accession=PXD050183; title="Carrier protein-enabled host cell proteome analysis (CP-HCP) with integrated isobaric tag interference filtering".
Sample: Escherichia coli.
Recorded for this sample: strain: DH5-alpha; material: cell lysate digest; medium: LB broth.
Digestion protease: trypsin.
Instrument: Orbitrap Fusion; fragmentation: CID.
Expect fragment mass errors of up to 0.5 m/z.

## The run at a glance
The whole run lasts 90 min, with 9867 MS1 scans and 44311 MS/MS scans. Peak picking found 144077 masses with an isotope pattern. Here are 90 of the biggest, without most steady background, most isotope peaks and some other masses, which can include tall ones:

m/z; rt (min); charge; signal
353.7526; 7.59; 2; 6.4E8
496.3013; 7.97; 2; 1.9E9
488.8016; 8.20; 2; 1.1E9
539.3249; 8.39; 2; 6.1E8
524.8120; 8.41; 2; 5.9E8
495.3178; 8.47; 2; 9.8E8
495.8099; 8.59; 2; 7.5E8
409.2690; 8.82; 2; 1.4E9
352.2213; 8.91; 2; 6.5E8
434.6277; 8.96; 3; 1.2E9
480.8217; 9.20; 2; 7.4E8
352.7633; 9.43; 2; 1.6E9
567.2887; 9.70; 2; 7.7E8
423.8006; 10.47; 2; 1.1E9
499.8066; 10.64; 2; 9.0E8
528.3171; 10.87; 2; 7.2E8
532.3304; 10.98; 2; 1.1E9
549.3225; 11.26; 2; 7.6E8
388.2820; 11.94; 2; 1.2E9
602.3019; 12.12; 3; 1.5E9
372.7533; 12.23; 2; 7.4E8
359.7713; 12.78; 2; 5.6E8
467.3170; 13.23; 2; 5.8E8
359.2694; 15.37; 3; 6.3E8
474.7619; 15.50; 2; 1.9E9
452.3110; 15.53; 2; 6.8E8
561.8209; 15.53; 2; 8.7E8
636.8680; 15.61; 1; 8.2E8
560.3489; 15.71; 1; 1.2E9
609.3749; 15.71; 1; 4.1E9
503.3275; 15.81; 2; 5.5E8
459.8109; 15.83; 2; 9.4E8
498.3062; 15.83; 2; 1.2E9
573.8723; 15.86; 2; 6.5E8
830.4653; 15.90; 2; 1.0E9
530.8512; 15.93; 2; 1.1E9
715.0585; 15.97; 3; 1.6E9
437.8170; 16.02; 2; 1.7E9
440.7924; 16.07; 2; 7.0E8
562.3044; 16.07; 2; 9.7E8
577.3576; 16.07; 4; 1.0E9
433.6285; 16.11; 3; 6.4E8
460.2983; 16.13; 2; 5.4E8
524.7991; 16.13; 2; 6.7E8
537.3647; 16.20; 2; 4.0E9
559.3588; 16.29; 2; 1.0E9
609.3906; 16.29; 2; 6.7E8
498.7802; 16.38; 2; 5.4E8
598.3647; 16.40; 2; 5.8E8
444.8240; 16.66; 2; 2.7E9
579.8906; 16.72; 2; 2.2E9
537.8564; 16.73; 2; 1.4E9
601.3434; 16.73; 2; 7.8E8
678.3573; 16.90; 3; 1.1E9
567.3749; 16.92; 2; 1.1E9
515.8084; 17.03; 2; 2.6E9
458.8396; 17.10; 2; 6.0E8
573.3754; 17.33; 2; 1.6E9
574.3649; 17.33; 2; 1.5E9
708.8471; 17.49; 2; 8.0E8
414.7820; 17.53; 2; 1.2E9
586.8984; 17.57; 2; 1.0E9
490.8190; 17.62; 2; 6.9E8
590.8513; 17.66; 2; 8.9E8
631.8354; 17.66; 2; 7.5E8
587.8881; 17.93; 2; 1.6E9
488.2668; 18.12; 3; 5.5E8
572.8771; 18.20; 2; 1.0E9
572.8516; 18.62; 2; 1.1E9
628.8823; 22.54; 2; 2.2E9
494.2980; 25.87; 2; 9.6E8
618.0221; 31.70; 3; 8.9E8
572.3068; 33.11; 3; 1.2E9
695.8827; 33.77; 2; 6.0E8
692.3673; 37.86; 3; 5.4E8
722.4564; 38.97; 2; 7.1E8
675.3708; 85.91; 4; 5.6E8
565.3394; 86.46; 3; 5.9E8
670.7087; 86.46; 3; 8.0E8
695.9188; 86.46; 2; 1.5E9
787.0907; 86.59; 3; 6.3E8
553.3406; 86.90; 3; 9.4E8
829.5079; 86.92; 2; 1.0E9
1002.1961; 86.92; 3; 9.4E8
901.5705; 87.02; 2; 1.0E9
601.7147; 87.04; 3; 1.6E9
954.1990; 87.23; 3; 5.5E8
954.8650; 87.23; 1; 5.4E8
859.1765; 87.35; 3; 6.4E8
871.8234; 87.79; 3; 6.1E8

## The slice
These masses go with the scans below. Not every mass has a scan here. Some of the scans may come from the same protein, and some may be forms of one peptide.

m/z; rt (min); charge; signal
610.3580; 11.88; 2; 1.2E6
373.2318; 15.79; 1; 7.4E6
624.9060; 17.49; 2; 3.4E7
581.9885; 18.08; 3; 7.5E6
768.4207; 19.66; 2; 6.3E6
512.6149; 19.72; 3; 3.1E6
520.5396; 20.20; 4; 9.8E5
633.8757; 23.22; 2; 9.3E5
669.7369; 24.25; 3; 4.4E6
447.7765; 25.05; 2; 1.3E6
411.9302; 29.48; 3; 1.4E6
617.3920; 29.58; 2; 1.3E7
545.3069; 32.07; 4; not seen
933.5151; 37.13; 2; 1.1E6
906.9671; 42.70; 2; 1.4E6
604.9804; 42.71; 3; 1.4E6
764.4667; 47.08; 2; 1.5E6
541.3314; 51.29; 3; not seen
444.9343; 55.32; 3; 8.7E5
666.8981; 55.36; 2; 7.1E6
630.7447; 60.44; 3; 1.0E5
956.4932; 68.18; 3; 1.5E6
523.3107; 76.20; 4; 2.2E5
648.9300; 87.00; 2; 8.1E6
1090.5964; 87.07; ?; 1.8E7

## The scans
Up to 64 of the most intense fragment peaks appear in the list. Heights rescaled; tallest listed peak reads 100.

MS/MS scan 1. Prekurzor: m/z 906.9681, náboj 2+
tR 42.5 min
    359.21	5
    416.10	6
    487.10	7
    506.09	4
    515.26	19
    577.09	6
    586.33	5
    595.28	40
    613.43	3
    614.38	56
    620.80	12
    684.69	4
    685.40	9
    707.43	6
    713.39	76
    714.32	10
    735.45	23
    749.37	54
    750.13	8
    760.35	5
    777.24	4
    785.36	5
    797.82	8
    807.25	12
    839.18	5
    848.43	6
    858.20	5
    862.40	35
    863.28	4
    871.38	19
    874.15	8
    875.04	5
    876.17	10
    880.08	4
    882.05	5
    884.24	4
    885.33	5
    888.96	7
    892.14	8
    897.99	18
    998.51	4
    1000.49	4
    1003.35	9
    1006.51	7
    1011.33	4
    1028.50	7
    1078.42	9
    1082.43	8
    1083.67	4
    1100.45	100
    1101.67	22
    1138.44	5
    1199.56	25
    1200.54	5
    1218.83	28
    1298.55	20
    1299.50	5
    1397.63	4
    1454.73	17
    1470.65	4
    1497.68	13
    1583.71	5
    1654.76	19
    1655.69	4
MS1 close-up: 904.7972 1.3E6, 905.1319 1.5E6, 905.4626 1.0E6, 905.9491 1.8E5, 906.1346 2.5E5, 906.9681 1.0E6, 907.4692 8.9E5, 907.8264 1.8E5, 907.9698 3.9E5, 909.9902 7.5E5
Hits: {"(tmt)-EGVVVPPVPDQEPEA with a sodium ion in place of a proton (+21.982 Da); the site is not settled": "90%"}
Source protein: Acetyl-coenzyme A carboxylase carboxyl transferase subunit beta (accD, P0A9Q6)
Matched peaks: b1 (359.21), b2 (416.10), b3 (515.26), y5-H2O (577.09), a4 (586.33), y5 (595.28), b4 (614.38), a5 (685.40), b5 (713.39), b5 13C (714.32), y7 (807.25), prec-H2O++ (897.99), y9 (1003.35), b8 (1006.51), y10-H2O (1082.43), y10 (1100.45), y11 (1199.56), y11 13C (1200.54), b10 (1218.83), y12 (1298.55), y12 13C (1299.50), y13 (1397.63), y14 (1454.73), b12 (1497.68)

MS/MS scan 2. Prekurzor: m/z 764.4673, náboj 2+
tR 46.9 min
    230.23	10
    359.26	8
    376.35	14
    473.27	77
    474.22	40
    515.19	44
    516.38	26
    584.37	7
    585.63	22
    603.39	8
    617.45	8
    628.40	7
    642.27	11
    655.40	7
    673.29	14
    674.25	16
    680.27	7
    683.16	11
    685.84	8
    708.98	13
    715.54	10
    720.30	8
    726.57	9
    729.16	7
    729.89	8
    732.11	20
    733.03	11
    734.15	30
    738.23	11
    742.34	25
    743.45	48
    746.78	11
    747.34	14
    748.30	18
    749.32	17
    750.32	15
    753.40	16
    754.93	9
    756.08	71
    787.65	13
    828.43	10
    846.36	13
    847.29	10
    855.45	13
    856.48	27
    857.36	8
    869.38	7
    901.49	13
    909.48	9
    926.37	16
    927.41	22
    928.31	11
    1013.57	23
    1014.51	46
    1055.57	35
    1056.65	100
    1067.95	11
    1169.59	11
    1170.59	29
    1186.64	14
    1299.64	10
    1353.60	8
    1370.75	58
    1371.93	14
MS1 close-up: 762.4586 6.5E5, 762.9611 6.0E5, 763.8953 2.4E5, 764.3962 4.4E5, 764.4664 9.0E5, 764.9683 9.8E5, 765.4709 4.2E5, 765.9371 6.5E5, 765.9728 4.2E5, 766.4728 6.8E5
Hits: {"(tmt)-LGDLNIAEPK(tmt)": "99%"}
Source protein: Acetyl-coenzyme A carboxylase carboxyl transferase subunit beta (accD, P0A9Q6)
Matched peaks: y1-NH3 (359.26), y1 (376.35), y2 (473.27), b3 (515.19), b4 (628.40), y4-H2O (655.40), y4 (673.29), b5 (742.34), b6 (855.45), b7-NH3 (909.48), b7 (926.37), y7 (1013.57), b8 (1055.57)

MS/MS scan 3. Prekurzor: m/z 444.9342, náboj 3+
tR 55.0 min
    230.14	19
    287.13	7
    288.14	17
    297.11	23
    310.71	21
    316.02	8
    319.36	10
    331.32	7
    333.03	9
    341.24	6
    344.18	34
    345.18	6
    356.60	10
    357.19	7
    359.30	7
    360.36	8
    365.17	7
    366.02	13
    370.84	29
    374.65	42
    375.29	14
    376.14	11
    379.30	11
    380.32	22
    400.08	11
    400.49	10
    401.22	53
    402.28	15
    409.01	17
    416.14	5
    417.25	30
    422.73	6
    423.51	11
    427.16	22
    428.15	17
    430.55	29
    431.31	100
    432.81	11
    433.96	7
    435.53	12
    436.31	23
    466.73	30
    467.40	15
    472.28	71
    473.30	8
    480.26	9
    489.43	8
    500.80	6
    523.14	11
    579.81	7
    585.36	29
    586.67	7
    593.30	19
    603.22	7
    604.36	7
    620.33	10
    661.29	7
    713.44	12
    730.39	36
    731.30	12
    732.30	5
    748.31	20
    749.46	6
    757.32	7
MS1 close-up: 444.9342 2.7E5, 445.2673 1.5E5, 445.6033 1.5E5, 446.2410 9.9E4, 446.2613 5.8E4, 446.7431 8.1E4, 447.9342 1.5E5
Hits: {"(tmt)-DFQQLALIR": "99%"}
Source protein: Pantothenate synthetase (panC, Q8X930)
Matched peaks: y2 (288.14), y6++ (357.19), b4++ (374.65), y3 (401.22), y3 13C (402.28), b5++ (431.31), b6++ (466.73), y4 (472.28), y4 13C (473.30), b8++ (579.81), y5 (585.36), b3-NH3 (603.22), b3 (620.33), y6 (713.44), b4 (748.31), b4 13C (749.46)

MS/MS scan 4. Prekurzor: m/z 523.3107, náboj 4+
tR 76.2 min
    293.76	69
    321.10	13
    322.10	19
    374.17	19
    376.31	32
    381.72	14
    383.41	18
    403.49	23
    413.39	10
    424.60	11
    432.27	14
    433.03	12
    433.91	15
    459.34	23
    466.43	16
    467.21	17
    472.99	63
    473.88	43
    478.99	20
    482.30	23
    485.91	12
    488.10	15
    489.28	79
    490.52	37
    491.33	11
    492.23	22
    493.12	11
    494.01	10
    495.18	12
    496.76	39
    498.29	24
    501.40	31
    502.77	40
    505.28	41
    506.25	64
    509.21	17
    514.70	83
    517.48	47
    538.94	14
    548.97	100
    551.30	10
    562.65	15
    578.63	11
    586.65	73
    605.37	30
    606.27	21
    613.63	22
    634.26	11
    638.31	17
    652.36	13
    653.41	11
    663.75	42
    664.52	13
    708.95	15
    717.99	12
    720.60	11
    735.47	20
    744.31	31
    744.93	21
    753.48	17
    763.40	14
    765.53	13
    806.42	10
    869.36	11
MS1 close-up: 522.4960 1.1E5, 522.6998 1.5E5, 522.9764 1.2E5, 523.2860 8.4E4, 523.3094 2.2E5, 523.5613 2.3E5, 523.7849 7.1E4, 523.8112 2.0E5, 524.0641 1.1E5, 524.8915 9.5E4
Hits: no confident match

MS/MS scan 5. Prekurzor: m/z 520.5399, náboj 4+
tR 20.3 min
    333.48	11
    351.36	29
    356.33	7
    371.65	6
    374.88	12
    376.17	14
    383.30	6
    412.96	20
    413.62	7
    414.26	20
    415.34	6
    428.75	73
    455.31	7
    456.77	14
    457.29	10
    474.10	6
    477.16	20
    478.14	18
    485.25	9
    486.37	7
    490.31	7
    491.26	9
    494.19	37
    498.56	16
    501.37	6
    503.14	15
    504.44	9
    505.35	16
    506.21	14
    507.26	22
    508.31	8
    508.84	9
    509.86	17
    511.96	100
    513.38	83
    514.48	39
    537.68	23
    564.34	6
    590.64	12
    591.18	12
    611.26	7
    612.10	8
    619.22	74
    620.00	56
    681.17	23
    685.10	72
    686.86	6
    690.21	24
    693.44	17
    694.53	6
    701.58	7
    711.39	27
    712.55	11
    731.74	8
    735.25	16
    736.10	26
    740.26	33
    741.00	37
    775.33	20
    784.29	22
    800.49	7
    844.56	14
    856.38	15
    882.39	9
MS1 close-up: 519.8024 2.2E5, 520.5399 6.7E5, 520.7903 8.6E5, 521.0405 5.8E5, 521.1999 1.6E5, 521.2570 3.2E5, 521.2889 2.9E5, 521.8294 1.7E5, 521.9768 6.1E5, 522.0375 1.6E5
Hits: {"(tmt)-ALVPTMGNLHDGHMK(tmt)": "99%"}
Source protein: Pantothenate synthetase (panC, Q8X930)
Matched peaks: y4++ (351.36), y1 (376.17), b2 (414.26), b2 13C (415.34), y2-NH3 (490.31), y2 (507.26), y2 13C (508.31), b3 (513.38), y8++ (590.64), y9++ (619.22), y10++ (685.10), b11++ (690.21), b5-H2O (693.44), b5-H2O 13C (694.53), b5 (711.39), b5 13C (712.55), y11++ (735.25)

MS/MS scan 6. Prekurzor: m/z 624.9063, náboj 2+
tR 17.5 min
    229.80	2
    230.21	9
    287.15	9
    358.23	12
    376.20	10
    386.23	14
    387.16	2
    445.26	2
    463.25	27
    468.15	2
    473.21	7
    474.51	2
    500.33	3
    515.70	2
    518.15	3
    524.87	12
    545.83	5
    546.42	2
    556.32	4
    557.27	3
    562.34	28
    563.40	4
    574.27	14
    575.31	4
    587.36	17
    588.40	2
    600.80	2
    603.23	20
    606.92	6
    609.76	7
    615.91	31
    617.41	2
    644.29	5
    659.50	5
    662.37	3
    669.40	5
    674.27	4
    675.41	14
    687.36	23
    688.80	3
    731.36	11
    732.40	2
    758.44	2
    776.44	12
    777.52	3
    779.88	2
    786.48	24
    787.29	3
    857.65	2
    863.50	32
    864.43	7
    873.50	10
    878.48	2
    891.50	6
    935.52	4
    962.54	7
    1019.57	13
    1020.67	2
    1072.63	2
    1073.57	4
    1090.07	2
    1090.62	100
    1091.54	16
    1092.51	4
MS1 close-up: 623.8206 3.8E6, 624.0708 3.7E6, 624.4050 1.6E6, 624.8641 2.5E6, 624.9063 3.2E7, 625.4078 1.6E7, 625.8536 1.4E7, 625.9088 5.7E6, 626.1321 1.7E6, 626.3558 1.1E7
Hits: {"(tmt)-GVSTIVSK(tmt)": "99%"}
Source protein: Pantothenate synthetase (panC, Q8X930)
Matched peaks: b1 (287.15), a2 or y1-H2O (358.23), y1 (376.20), b2 (386.23), b2 13C (387.16), y2 (463.25), b3 (473.21), b4-H2O (556.32), y3 (562.34), y3 13C (563.40), b4 (574.27), b4 13C (575.31), prec-H2O++ (615.91), b5-H2O (669.40), y4 (675.41), b5 (687.36), y5 (776.44), y5 13C (777.52), b6 (786.48), b6 13C (787.29), y6 (863.50), y6 13C (864.43), b7 (873.50), y7 (962.54)

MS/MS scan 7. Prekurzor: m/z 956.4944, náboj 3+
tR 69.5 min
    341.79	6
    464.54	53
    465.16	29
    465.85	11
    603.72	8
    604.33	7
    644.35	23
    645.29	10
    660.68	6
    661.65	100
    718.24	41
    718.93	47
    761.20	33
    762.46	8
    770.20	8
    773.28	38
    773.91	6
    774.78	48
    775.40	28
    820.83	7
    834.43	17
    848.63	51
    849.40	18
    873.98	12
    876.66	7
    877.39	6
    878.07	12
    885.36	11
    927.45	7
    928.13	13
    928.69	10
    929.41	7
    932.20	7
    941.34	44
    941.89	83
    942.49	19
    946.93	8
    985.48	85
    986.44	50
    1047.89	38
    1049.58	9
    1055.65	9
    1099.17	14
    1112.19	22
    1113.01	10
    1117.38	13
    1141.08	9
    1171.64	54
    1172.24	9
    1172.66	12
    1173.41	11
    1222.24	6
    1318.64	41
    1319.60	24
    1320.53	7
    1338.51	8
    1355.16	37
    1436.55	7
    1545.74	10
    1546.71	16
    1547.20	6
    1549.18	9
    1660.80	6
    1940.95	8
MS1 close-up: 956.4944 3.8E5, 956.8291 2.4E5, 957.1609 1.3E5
Hits: {"(tmt)-EK(tmt)PDYDDNLFGEPDEGIVISR as its M+1 isotope": "50%", "(tmt)-EK(tmt)PDYDDN(deam)LFGEPDEGIVISR": "35%"}
Source protein: Small ribosomal subunit biogenesis GTPase RsgA (rsgA, Q8XDP1)
Matched peaks for the first candidate: b4++ (464.54), b6++ (603.72), y6 (644.35), y6 13C (645.29), b7++ (661.65), b8++ (718.24), y14++ or y7 (773.28), b9++ (774.78), b10++ (848.63), b11++ (877.39), b4 (928.69), b12++ (941.89), y9 (985.48), y9 13C (986.44), b14++ (1047.89), b15++ (1112.19), y11 (1171.64), y12 (1318.64), y12 13C (1319.60), y14 (1545.74), y15 (1660.80)

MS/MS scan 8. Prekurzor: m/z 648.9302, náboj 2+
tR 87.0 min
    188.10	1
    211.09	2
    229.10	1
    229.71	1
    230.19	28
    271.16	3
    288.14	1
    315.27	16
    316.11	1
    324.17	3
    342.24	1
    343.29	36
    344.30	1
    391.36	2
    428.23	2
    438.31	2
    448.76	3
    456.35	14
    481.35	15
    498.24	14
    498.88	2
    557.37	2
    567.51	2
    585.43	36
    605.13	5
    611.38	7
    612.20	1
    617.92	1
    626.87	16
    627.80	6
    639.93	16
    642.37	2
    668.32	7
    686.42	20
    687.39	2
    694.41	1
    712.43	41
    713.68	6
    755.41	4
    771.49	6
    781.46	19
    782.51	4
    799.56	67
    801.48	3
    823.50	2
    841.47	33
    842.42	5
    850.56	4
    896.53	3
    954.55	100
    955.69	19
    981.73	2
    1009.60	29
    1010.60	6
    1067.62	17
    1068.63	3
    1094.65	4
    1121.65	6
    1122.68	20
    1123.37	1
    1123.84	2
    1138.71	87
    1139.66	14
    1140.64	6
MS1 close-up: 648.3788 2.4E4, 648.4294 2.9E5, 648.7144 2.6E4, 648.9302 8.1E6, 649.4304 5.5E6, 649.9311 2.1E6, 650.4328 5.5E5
Hits: {"(tmt)-IIETLPLLR": "99%"}
Source protein: Pantothenate synthetase (panC, Q8X930)
Matched peaks: y2-NH3 (271.16), y2 (288.14), a1 (315.27), b1 (343.29), a2 (428.23), b2-H2O (438.31), b2 (456.35), y4-NH3 (481.35), y4 (498.24), a3 (557.37), b3 (585.43), y5 (611.38), y5 13C (612.20), prec-H2O++ (639.93), b4-H2O (668.32), b4 (686.42), b4 13C (687.39), y6-H2O (694.41), y6 (712.43), a5 (771.49), b5-H2O (781.46), b5-H2O 13C (782.51), b5 (799.56), y7-H2O (823.50), y7 (841.47), y7 13C (842.42), b6 (896.53), y8 (954.55), y8 13C (955.69), b7 (1009.60), b7 13C (1010.60), a8 (1094.65), b8 (1122.68)

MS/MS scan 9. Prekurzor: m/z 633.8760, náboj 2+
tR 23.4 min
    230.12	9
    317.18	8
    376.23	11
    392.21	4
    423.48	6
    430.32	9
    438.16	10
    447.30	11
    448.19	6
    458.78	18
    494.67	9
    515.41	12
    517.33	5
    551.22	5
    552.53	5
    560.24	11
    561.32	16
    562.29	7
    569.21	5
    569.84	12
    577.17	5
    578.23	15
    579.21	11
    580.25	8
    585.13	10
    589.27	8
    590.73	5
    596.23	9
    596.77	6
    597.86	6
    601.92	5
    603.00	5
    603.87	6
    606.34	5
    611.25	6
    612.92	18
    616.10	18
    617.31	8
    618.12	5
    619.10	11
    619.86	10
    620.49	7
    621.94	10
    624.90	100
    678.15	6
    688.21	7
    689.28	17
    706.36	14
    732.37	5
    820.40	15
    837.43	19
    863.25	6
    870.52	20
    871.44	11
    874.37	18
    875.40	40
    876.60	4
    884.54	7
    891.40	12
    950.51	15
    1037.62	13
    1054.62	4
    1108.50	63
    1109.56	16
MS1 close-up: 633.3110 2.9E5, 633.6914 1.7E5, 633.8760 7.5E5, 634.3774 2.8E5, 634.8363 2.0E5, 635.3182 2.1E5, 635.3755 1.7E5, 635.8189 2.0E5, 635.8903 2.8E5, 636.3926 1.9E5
Hits: {"(tmt)-SLMQMAK(tmt)": "99%"}
Source protein: Acetyl-coenzyme A carboxylase carboxyl transferase subunit beta (accD, P0A9Q6)
Matched peaks: b1 (317.18), y1 (376.23), b2 (430.32), y2 (447.30), y3-H2O (560.24), b3 (561.32), b3 13C (562.29), y3 (578.23), prec-H2O++ (624.90), b4 (689.28), y4 (706.36), b5 (820.40), y5 (837.43), b6-NH3 (874.37), b6 (891.40), y6 (950.51)

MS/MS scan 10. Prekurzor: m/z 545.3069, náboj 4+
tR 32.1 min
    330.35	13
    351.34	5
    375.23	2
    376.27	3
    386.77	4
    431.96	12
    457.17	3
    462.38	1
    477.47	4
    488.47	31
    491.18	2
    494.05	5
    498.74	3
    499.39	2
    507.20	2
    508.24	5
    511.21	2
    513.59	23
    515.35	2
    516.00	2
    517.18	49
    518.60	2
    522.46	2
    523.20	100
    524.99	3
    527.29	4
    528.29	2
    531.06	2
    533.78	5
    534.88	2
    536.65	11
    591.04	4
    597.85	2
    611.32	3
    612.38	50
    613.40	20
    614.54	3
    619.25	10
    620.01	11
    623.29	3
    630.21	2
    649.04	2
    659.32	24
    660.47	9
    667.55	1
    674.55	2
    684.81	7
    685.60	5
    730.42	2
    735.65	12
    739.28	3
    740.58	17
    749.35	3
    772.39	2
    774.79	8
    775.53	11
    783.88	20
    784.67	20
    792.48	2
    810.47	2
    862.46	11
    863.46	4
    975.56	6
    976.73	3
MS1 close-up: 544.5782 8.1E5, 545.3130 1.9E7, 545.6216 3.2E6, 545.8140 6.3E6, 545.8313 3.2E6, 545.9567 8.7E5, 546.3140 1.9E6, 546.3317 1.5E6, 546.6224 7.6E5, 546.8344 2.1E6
Relative to scan 5, the neutral mass is about 99.07 Da heavier. The peaks in common include scan 5's y1, y2, y8++, y9++, y10++ and y11++. Moved by the same mass: that scan's b2 to 513.59 (b3 here), b3 to 612.38 (b4 here), b5 to 810.47 (b6 here).
Hits: {"(tmt)-VALVPTMGNLHDGHMK(tmt)": "99%"}
Source protein: Pantothenate synthetase (panC, Q8X930)
Matched peaks: y1 (376.27), y2 (507.20), b3 (513.59), y12-H2O+++ (517.18), y12+++ (523.20), y8++ (591.04), b4 (612.38), y9++ (619.25), y10++ (684.81), y11++ (735.65), y12++ (783.88), b6 (810.47)

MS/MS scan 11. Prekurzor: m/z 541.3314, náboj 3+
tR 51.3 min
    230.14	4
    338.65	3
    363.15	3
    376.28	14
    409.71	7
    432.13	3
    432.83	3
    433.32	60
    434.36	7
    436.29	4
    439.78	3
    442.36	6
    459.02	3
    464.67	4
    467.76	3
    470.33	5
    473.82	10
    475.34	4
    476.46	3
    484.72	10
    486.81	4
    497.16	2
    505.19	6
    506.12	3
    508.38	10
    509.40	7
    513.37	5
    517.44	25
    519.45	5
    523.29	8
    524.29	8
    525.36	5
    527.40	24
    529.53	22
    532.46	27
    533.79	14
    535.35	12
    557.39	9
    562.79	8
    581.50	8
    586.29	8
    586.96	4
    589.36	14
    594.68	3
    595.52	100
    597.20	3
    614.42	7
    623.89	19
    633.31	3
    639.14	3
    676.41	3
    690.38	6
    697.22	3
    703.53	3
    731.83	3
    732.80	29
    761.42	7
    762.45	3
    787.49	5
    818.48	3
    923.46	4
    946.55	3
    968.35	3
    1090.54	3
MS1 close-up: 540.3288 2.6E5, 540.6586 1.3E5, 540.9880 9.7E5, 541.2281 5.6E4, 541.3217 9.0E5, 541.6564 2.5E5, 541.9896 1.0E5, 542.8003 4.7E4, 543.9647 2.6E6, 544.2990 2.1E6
Hits: {"(tmt)-ISIFAGQSGVGK(tmt)": "99%"}
Source protein: Small ribosomal subunit biogenesis GTPase RsgA (rsgA, Q8XDP1)
Matched peaks: y1 (376.28), b6++ (409.71), y2 (433.32), y2 13C (434.36), b7++ (473.82), b8-H2O++ (508.38), b8++ (517.44), y3 (532.46), prec-H2O+++ (535.35), b10-H2O++ (586.29), y4 (589.36), b10++ (595.52), b11++ (623.89), y5 (676.41), b4 (690.38), b5 (761.42), b5 13C (762.45), y6-NH3 (787.49), b6 (818.48), b7 (946.55), b9 (1090.54)

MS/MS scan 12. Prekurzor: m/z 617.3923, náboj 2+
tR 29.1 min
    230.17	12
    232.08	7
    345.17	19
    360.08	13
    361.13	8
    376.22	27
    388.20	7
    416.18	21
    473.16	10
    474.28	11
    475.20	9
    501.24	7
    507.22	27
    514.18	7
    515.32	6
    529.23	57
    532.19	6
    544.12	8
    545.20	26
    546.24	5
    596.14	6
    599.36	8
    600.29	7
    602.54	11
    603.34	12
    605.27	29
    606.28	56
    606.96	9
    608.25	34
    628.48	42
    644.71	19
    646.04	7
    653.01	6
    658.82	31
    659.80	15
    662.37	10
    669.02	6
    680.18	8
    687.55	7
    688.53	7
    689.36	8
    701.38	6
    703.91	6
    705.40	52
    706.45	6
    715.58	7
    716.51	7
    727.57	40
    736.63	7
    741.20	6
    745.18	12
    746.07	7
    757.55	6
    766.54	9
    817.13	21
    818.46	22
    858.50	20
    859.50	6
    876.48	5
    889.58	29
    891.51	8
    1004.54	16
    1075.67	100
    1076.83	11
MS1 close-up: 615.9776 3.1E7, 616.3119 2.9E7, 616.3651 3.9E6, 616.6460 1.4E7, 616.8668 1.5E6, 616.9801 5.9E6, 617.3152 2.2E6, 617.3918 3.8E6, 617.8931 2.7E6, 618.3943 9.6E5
Hits: {"(tmt)-DALVVMK(tmt)": "99%"}
Source protein: Acetyl-coenzyme A carboxylase carboxyl transferase subunit beta (accD, P0A9Q6)
Matched peaks: b1 (345.17), y1 (376.22), a2 (388.20), b2 (416.18), a3 (501.24), y2 (507.22), b3 (529.23), y3 (606.28), prec-H2O++ (608.25), b4 (628.48), y4 (705.40), y4 13C (706.45), b5 (727.57), y5 (818.46), b6 (858.50), b6 13C (859.50), y6 (889.58)

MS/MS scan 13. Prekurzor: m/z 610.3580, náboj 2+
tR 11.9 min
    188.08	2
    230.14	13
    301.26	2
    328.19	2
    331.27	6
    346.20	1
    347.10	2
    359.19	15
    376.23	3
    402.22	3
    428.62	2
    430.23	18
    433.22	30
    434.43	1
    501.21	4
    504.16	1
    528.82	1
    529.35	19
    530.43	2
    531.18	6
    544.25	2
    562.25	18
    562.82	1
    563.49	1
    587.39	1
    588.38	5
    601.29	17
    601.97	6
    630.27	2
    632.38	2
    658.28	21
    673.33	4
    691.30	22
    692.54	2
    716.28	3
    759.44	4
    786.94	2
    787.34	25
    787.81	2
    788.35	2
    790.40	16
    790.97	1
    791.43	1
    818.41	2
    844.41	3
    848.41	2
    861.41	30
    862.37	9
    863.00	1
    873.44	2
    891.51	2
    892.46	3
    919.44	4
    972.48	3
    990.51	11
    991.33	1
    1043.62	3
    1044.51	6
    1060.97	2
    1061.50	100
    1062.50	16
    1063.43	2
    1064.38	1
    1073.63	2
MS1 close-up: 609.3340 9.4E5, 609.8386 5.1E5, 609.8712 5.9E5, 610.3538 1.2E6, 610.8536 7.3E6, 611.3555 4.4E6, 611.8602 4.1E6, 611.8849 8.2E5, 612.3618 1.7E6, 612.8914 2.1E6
Hits: {"(tmt)-EAVEEGK(tmt)": "99%"}
Source protein: Small ribosomal subunit biogenesis GTPase RsgA (rsgA, Q8XDP1)
Matched peaks: a1 (331.27), b1 (359.19), y1 (376.23), a2 (402.22), b2 (430.23), y2 (433.22), a3 (501.21), b3 (529.35), b3 13C (530.43), y3-H2O (544.25), y3 (562.25), prec-H2O++ (601.29), b4 (658.28), y4-H2O (673.33), y4 (691.30), b5 (787.34), y5 (790.40), y6 (861.41), y6 13C (862.37)

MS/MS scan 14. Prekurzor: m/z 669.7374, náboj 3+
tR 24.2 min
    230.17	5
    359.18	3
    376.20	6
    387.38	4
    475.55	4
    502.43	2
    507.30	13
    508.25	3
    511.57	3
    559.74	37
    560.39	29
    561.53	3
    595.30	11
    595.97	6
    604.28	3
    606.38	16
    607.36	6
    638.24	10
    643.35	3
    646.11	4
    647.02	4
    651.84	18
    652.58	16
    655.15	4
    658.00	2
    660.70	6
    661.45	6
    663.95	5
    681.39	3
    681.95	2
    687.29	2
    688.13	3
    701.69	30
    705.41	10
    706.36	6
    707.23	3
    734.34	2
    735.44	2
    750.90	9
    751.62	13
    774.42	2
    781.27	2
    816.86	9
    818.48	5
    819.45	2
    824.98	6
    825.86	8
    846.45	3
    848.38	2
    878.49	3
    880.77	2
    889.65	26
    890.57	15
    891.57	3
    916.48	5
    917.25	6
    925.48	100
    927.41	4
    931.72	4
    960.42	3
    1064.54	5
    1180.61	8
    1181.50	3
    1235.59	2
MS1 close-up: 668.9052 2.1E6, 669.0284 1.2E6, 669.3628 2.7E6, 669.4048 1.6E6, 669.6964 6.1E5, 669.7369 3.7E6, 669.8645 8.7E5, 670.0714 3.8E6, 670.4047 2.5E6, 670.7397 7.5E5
Compared with scan 12, this peptide measures about 773.42 Da heavier. Recurring here: that scan's y1, y2, y3, y4, y5 and y6.
Hits: {"(tmt)-ETGEK(tmt)DALVVMK(tmt)": "99%"}
Source protein: Acetyl-coenzyme A carboxylase carboxyl transferase subunit beta (accD, P0A9Q6)
Matched peaks: y1 (376.20), y2 (507.30), y2 13C (508.25), b6++ (559.74), b7++ (595.30), y3 (606.38), y3 13C (607.36), b8++ (651.84), y8++ (681.39), b9++ (701.69), y4 (705.41), b10++ (750.90), b11++ (816.86), y5 (818.48), y5 13C (819.45), y11++ (824.98), y6 (889.65), y6 13C (890.57)

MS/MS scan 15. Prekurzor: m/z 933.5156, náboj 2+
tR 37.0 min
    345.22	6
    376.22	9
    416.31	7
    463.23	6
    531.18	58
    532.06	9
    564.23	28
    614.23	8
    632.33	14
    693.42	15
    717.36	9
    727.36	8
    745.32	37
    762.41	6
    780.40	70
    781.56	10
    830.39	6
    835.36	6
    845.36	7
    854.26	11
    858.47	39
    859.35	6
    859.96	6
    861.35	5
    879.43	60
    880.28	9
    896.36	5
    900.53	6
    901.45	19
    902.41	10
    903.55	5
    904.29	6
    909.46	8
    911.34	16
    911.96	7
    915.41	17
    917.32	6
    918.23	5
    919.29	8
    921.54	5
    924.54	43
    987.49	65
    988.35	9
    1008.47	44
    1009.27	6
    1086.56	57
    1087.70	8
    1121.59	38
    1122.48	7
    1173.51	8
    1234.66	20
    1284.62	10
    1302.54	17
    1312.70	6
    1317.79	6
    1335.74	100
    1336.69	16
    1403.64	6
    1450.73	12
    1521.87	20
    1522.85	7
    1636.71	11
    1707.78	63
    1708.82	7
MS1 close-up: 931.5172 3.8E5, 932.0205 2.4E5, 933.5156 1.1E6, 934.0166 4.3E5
Hits: {"(tmt)-DADTLLEVSETSK(tmt)": "99%"}
Source protein: Pantothenate synthetase (panC, Q8X930)
Matched peaks: b1 (345.22), y1 (376.22), b2 (416.31), y2 (463.23), b3 (531.18), b3 13C (532.06), y3 (564.23), b4-H2O (614.23), b4 (632.33), y4 (693.42), a5 (717.36), b5-H2O (727.36), b5 (745.32), y5-H2O (762.41), y5 (780.40), y5 13C (781.56), a6 (830.39), b6 (858.47), b6 13C (859.35), y6-H2O (861.35), y6 (879.43), y6 13C (880.28), prec-H2O++ (924.54), b7 (987.49), b7 13C (988.35), y7 (1008.47), y7 13C (1009.27), b8 (1086.56), b8 13C (1087.70), y8 (1121.59), y8 13C (1122.48), b9 (1173.51), y9 (1234.66), b10-H2O (1284.62), b10 (1302.54), y10-H2O (1317.79), y10 (1335.74), y10 13C (1336.69), b11 (1403.64), y11 (1450.73), y12 (1521.87), y12 13C (1522.85)

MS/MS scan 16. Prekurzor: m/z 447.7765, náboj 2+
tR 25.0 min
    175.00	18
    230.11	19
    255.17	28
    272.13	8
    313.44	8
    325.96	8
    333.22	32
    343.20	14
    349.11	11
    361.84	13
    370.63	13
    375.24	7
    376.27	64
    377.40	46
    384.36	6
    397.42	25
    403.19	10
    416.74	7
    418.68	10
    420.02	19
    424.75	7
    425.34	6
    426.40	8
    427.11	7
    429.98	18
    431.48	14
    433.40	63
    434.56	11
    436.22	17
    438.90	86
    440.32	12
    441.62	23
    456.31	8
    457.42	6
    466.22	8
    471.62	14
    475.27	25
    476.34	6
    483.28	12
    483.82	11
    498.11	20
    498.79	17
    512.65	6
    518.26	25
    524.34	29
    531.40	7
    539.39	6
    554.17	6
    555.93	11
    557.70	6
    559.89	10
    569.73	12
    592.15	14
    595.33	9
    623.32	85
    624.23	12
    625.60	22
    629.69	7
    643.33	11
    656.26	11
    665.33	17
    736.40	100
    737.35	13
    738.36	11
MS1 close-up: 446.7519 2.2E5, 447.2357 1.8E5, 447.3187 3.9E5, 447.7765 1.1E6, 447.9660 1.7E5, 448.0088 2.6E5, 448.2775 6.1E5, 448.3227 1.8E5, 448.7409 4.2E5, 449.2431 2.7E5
Hits: unknown

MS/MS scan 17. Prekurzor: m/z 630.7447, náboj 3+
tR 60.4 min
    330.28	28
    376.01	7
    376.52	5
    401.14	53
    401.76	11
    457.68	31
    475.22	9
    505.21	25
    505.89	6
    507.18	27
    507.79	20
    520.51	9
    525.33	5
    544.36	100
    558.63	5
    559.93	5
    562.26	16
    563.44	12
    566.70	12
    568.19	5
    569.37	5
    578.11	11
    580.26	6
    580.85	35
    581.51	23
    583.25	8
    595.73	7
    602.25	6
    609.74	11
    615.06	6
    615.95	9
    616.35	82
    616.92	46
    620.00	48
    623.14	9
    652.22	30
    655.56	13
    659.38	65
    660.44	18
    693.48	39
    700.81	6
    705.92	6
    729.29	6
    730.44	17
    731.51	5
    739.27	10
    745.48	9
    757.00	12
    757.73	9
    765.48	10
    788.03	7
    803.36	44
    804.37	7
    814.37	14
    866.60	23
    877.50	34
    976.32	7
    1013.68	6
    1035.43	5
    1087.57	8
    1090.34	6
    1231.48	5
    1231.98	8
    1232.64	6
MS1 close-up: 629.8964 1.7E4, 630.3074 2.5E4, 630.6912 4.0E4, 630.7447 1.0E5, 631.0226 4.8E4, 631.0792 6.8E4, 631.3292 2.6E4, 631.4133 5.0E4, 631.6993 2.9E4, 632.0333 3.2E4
Hits: {"(tmt)-K(tmt)VDLVFAPSVK(tmt)": "99%"}
Source protein: Pantothenate synthetase (panC, Q8X930)
Matched peaks: y4++ (330.28), b3++ (401.14), b4++ (457.68), y2 (475.22), b5++ (507.18), y3-H2O (544.36), y3 (562.26), b6++ (580.85), b7++ (616.35), y10++ (652.22), y4 (659.38), y4 13C (660.44), y5 (730.44), y5 13C (731.51), y6 (877.50), b5 (1013.68)

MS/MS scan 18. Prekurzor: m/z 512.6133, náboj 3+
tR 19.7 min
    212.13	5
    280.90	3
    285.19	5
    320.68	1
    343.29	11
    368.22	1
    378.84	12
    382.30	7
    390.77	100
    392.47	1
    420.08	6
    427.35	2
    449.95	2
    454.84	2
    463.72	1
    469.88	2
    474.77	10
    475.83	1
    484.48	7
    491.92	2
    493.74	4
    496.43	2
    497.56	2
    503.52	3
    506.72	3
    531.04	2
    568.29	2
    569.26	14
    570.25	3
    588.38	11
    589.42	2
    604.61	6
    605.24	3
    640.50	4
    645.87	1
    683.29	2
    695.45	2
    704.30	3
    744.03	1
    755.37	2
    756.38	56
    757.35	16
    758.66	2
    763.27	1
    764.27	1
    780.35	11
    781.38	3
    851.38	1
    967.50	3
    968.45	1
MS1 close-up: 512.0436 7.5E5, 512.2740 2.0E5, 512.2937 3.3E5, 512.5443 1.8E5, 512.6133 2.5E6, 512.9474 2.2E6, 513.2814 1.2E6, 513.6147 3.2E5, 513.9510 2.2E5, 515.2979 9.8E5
Hits: {"(tmt)-MNLPAPNPEAPR": "99%"}
Source protein: Acetyl-coenzyme A carboxylase carboxyl transferase subunit beta (accD, P0A9Q6)
Matched peaks: y5++ (285.19), y3 or b4++ (343.29), b5++ (378.84), y7++ (390.77), y9++ (474.77), prec-H2O+++ (506.72), y5 (569.26), y6 (683.29), b5 (756.38), b5 13C (757.35), y7 (780.35), y7 13C (781.38), y8 (851.38), b7 (967.50), b7 13C (968.45)

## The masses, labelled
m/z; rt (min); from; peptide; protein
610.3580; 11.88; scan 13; (tmt)-EAVEEGK(tmt); rsgA
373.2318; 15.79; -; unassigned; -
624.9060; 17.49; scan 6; (tmt)-GVSTIVSK(tmt); panC
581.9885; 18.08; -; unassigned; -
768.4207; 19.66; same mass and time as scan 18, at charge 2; (tmt)-MNLPAPNPEAPR; accD
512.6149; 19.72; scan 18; (tmt)-MNLPAPNPEAPR; accD
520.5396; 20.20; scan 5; (tmt)-ALVPTMGNLHDGHMK(tmt); panC
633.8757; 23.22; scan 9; (tmt)-SLMQMAK(tmt); accD
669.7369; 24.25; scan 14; (tmt)-ETGEK(tmt)DALVVMK(tmt); accD
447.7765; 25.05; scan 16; unassigned; -
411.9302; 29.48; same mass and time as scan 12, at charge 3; (tmt)-DALVVMK(tmt); accD
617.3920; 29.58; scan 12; (tmt)-DALVVMK(tmt); accD
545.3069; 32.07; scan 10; (tmt)-VALVPTMGNLHDGHMK(tmt); panC
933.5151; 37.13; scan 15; (tmt)-DADTLLEVSETSK(tmt); panC
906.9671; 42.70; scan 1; (tmt)-EGVVVPPVPDQEPEA, carrying a sodium ion in place of a proton (+21.982 Da) at an undetermined site; accD
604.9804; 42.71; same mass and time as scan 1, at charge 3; (tmt)-EGVVVPPVPDQEPEA + a sodium ion in place of a proton (+21.982 Da) (site open); accD
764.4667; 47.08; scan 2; (tmt)-LGDLNIAEPK(tmt); accD
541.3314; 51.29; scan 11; (tmt)-ISIFAGQSGVGK(tmt); rsgA
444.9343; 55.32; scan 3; (tmt)-DFQQLALIR; panC
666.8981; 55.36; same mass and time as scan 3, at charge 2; (tmt)-DFQQLALIR; panC
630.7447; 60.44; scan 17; (tmt)-K(tmt)VDLVFAPSVK(tmt); panC
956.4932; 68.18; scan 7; (tmt)-EK(tmt)PDYDDNLFGEPDEGIVISR as its M+1 isotope (uncertain); rsgA
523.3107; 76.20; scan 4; unassigned; -
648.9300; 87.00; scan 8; (tmt)-IIETLPLLR; panC
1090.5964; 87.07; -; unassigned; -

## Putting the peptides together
- Scans 1, 2, 9, 12, 14 and 18: 6 peptides of Acetyl-coenzyme A carboxylase carboxyl transferase subunit beta (accD, P0A9Q6). These scans cover residues 101-112, 173-179, 213-222 and 278-304 of its 304 residues.
- Scans 3, 5, 6, 8, 10, 15 and 17: 7 peptides of Pantothenate synthetase (panC, Q8X930). These scans cover residues 3-11, 24-39, 86-96, 129-136, 152-160 and 247-259 of its 283 residues.
- Scans 7, 11 and 13: 3 peptides of Small ribosomal subunit biogenesis GTPase RsgA (rsgA, Q8XDP1). These scans cover residues 27-47, 209-220 and 314-320 of its 350 residues.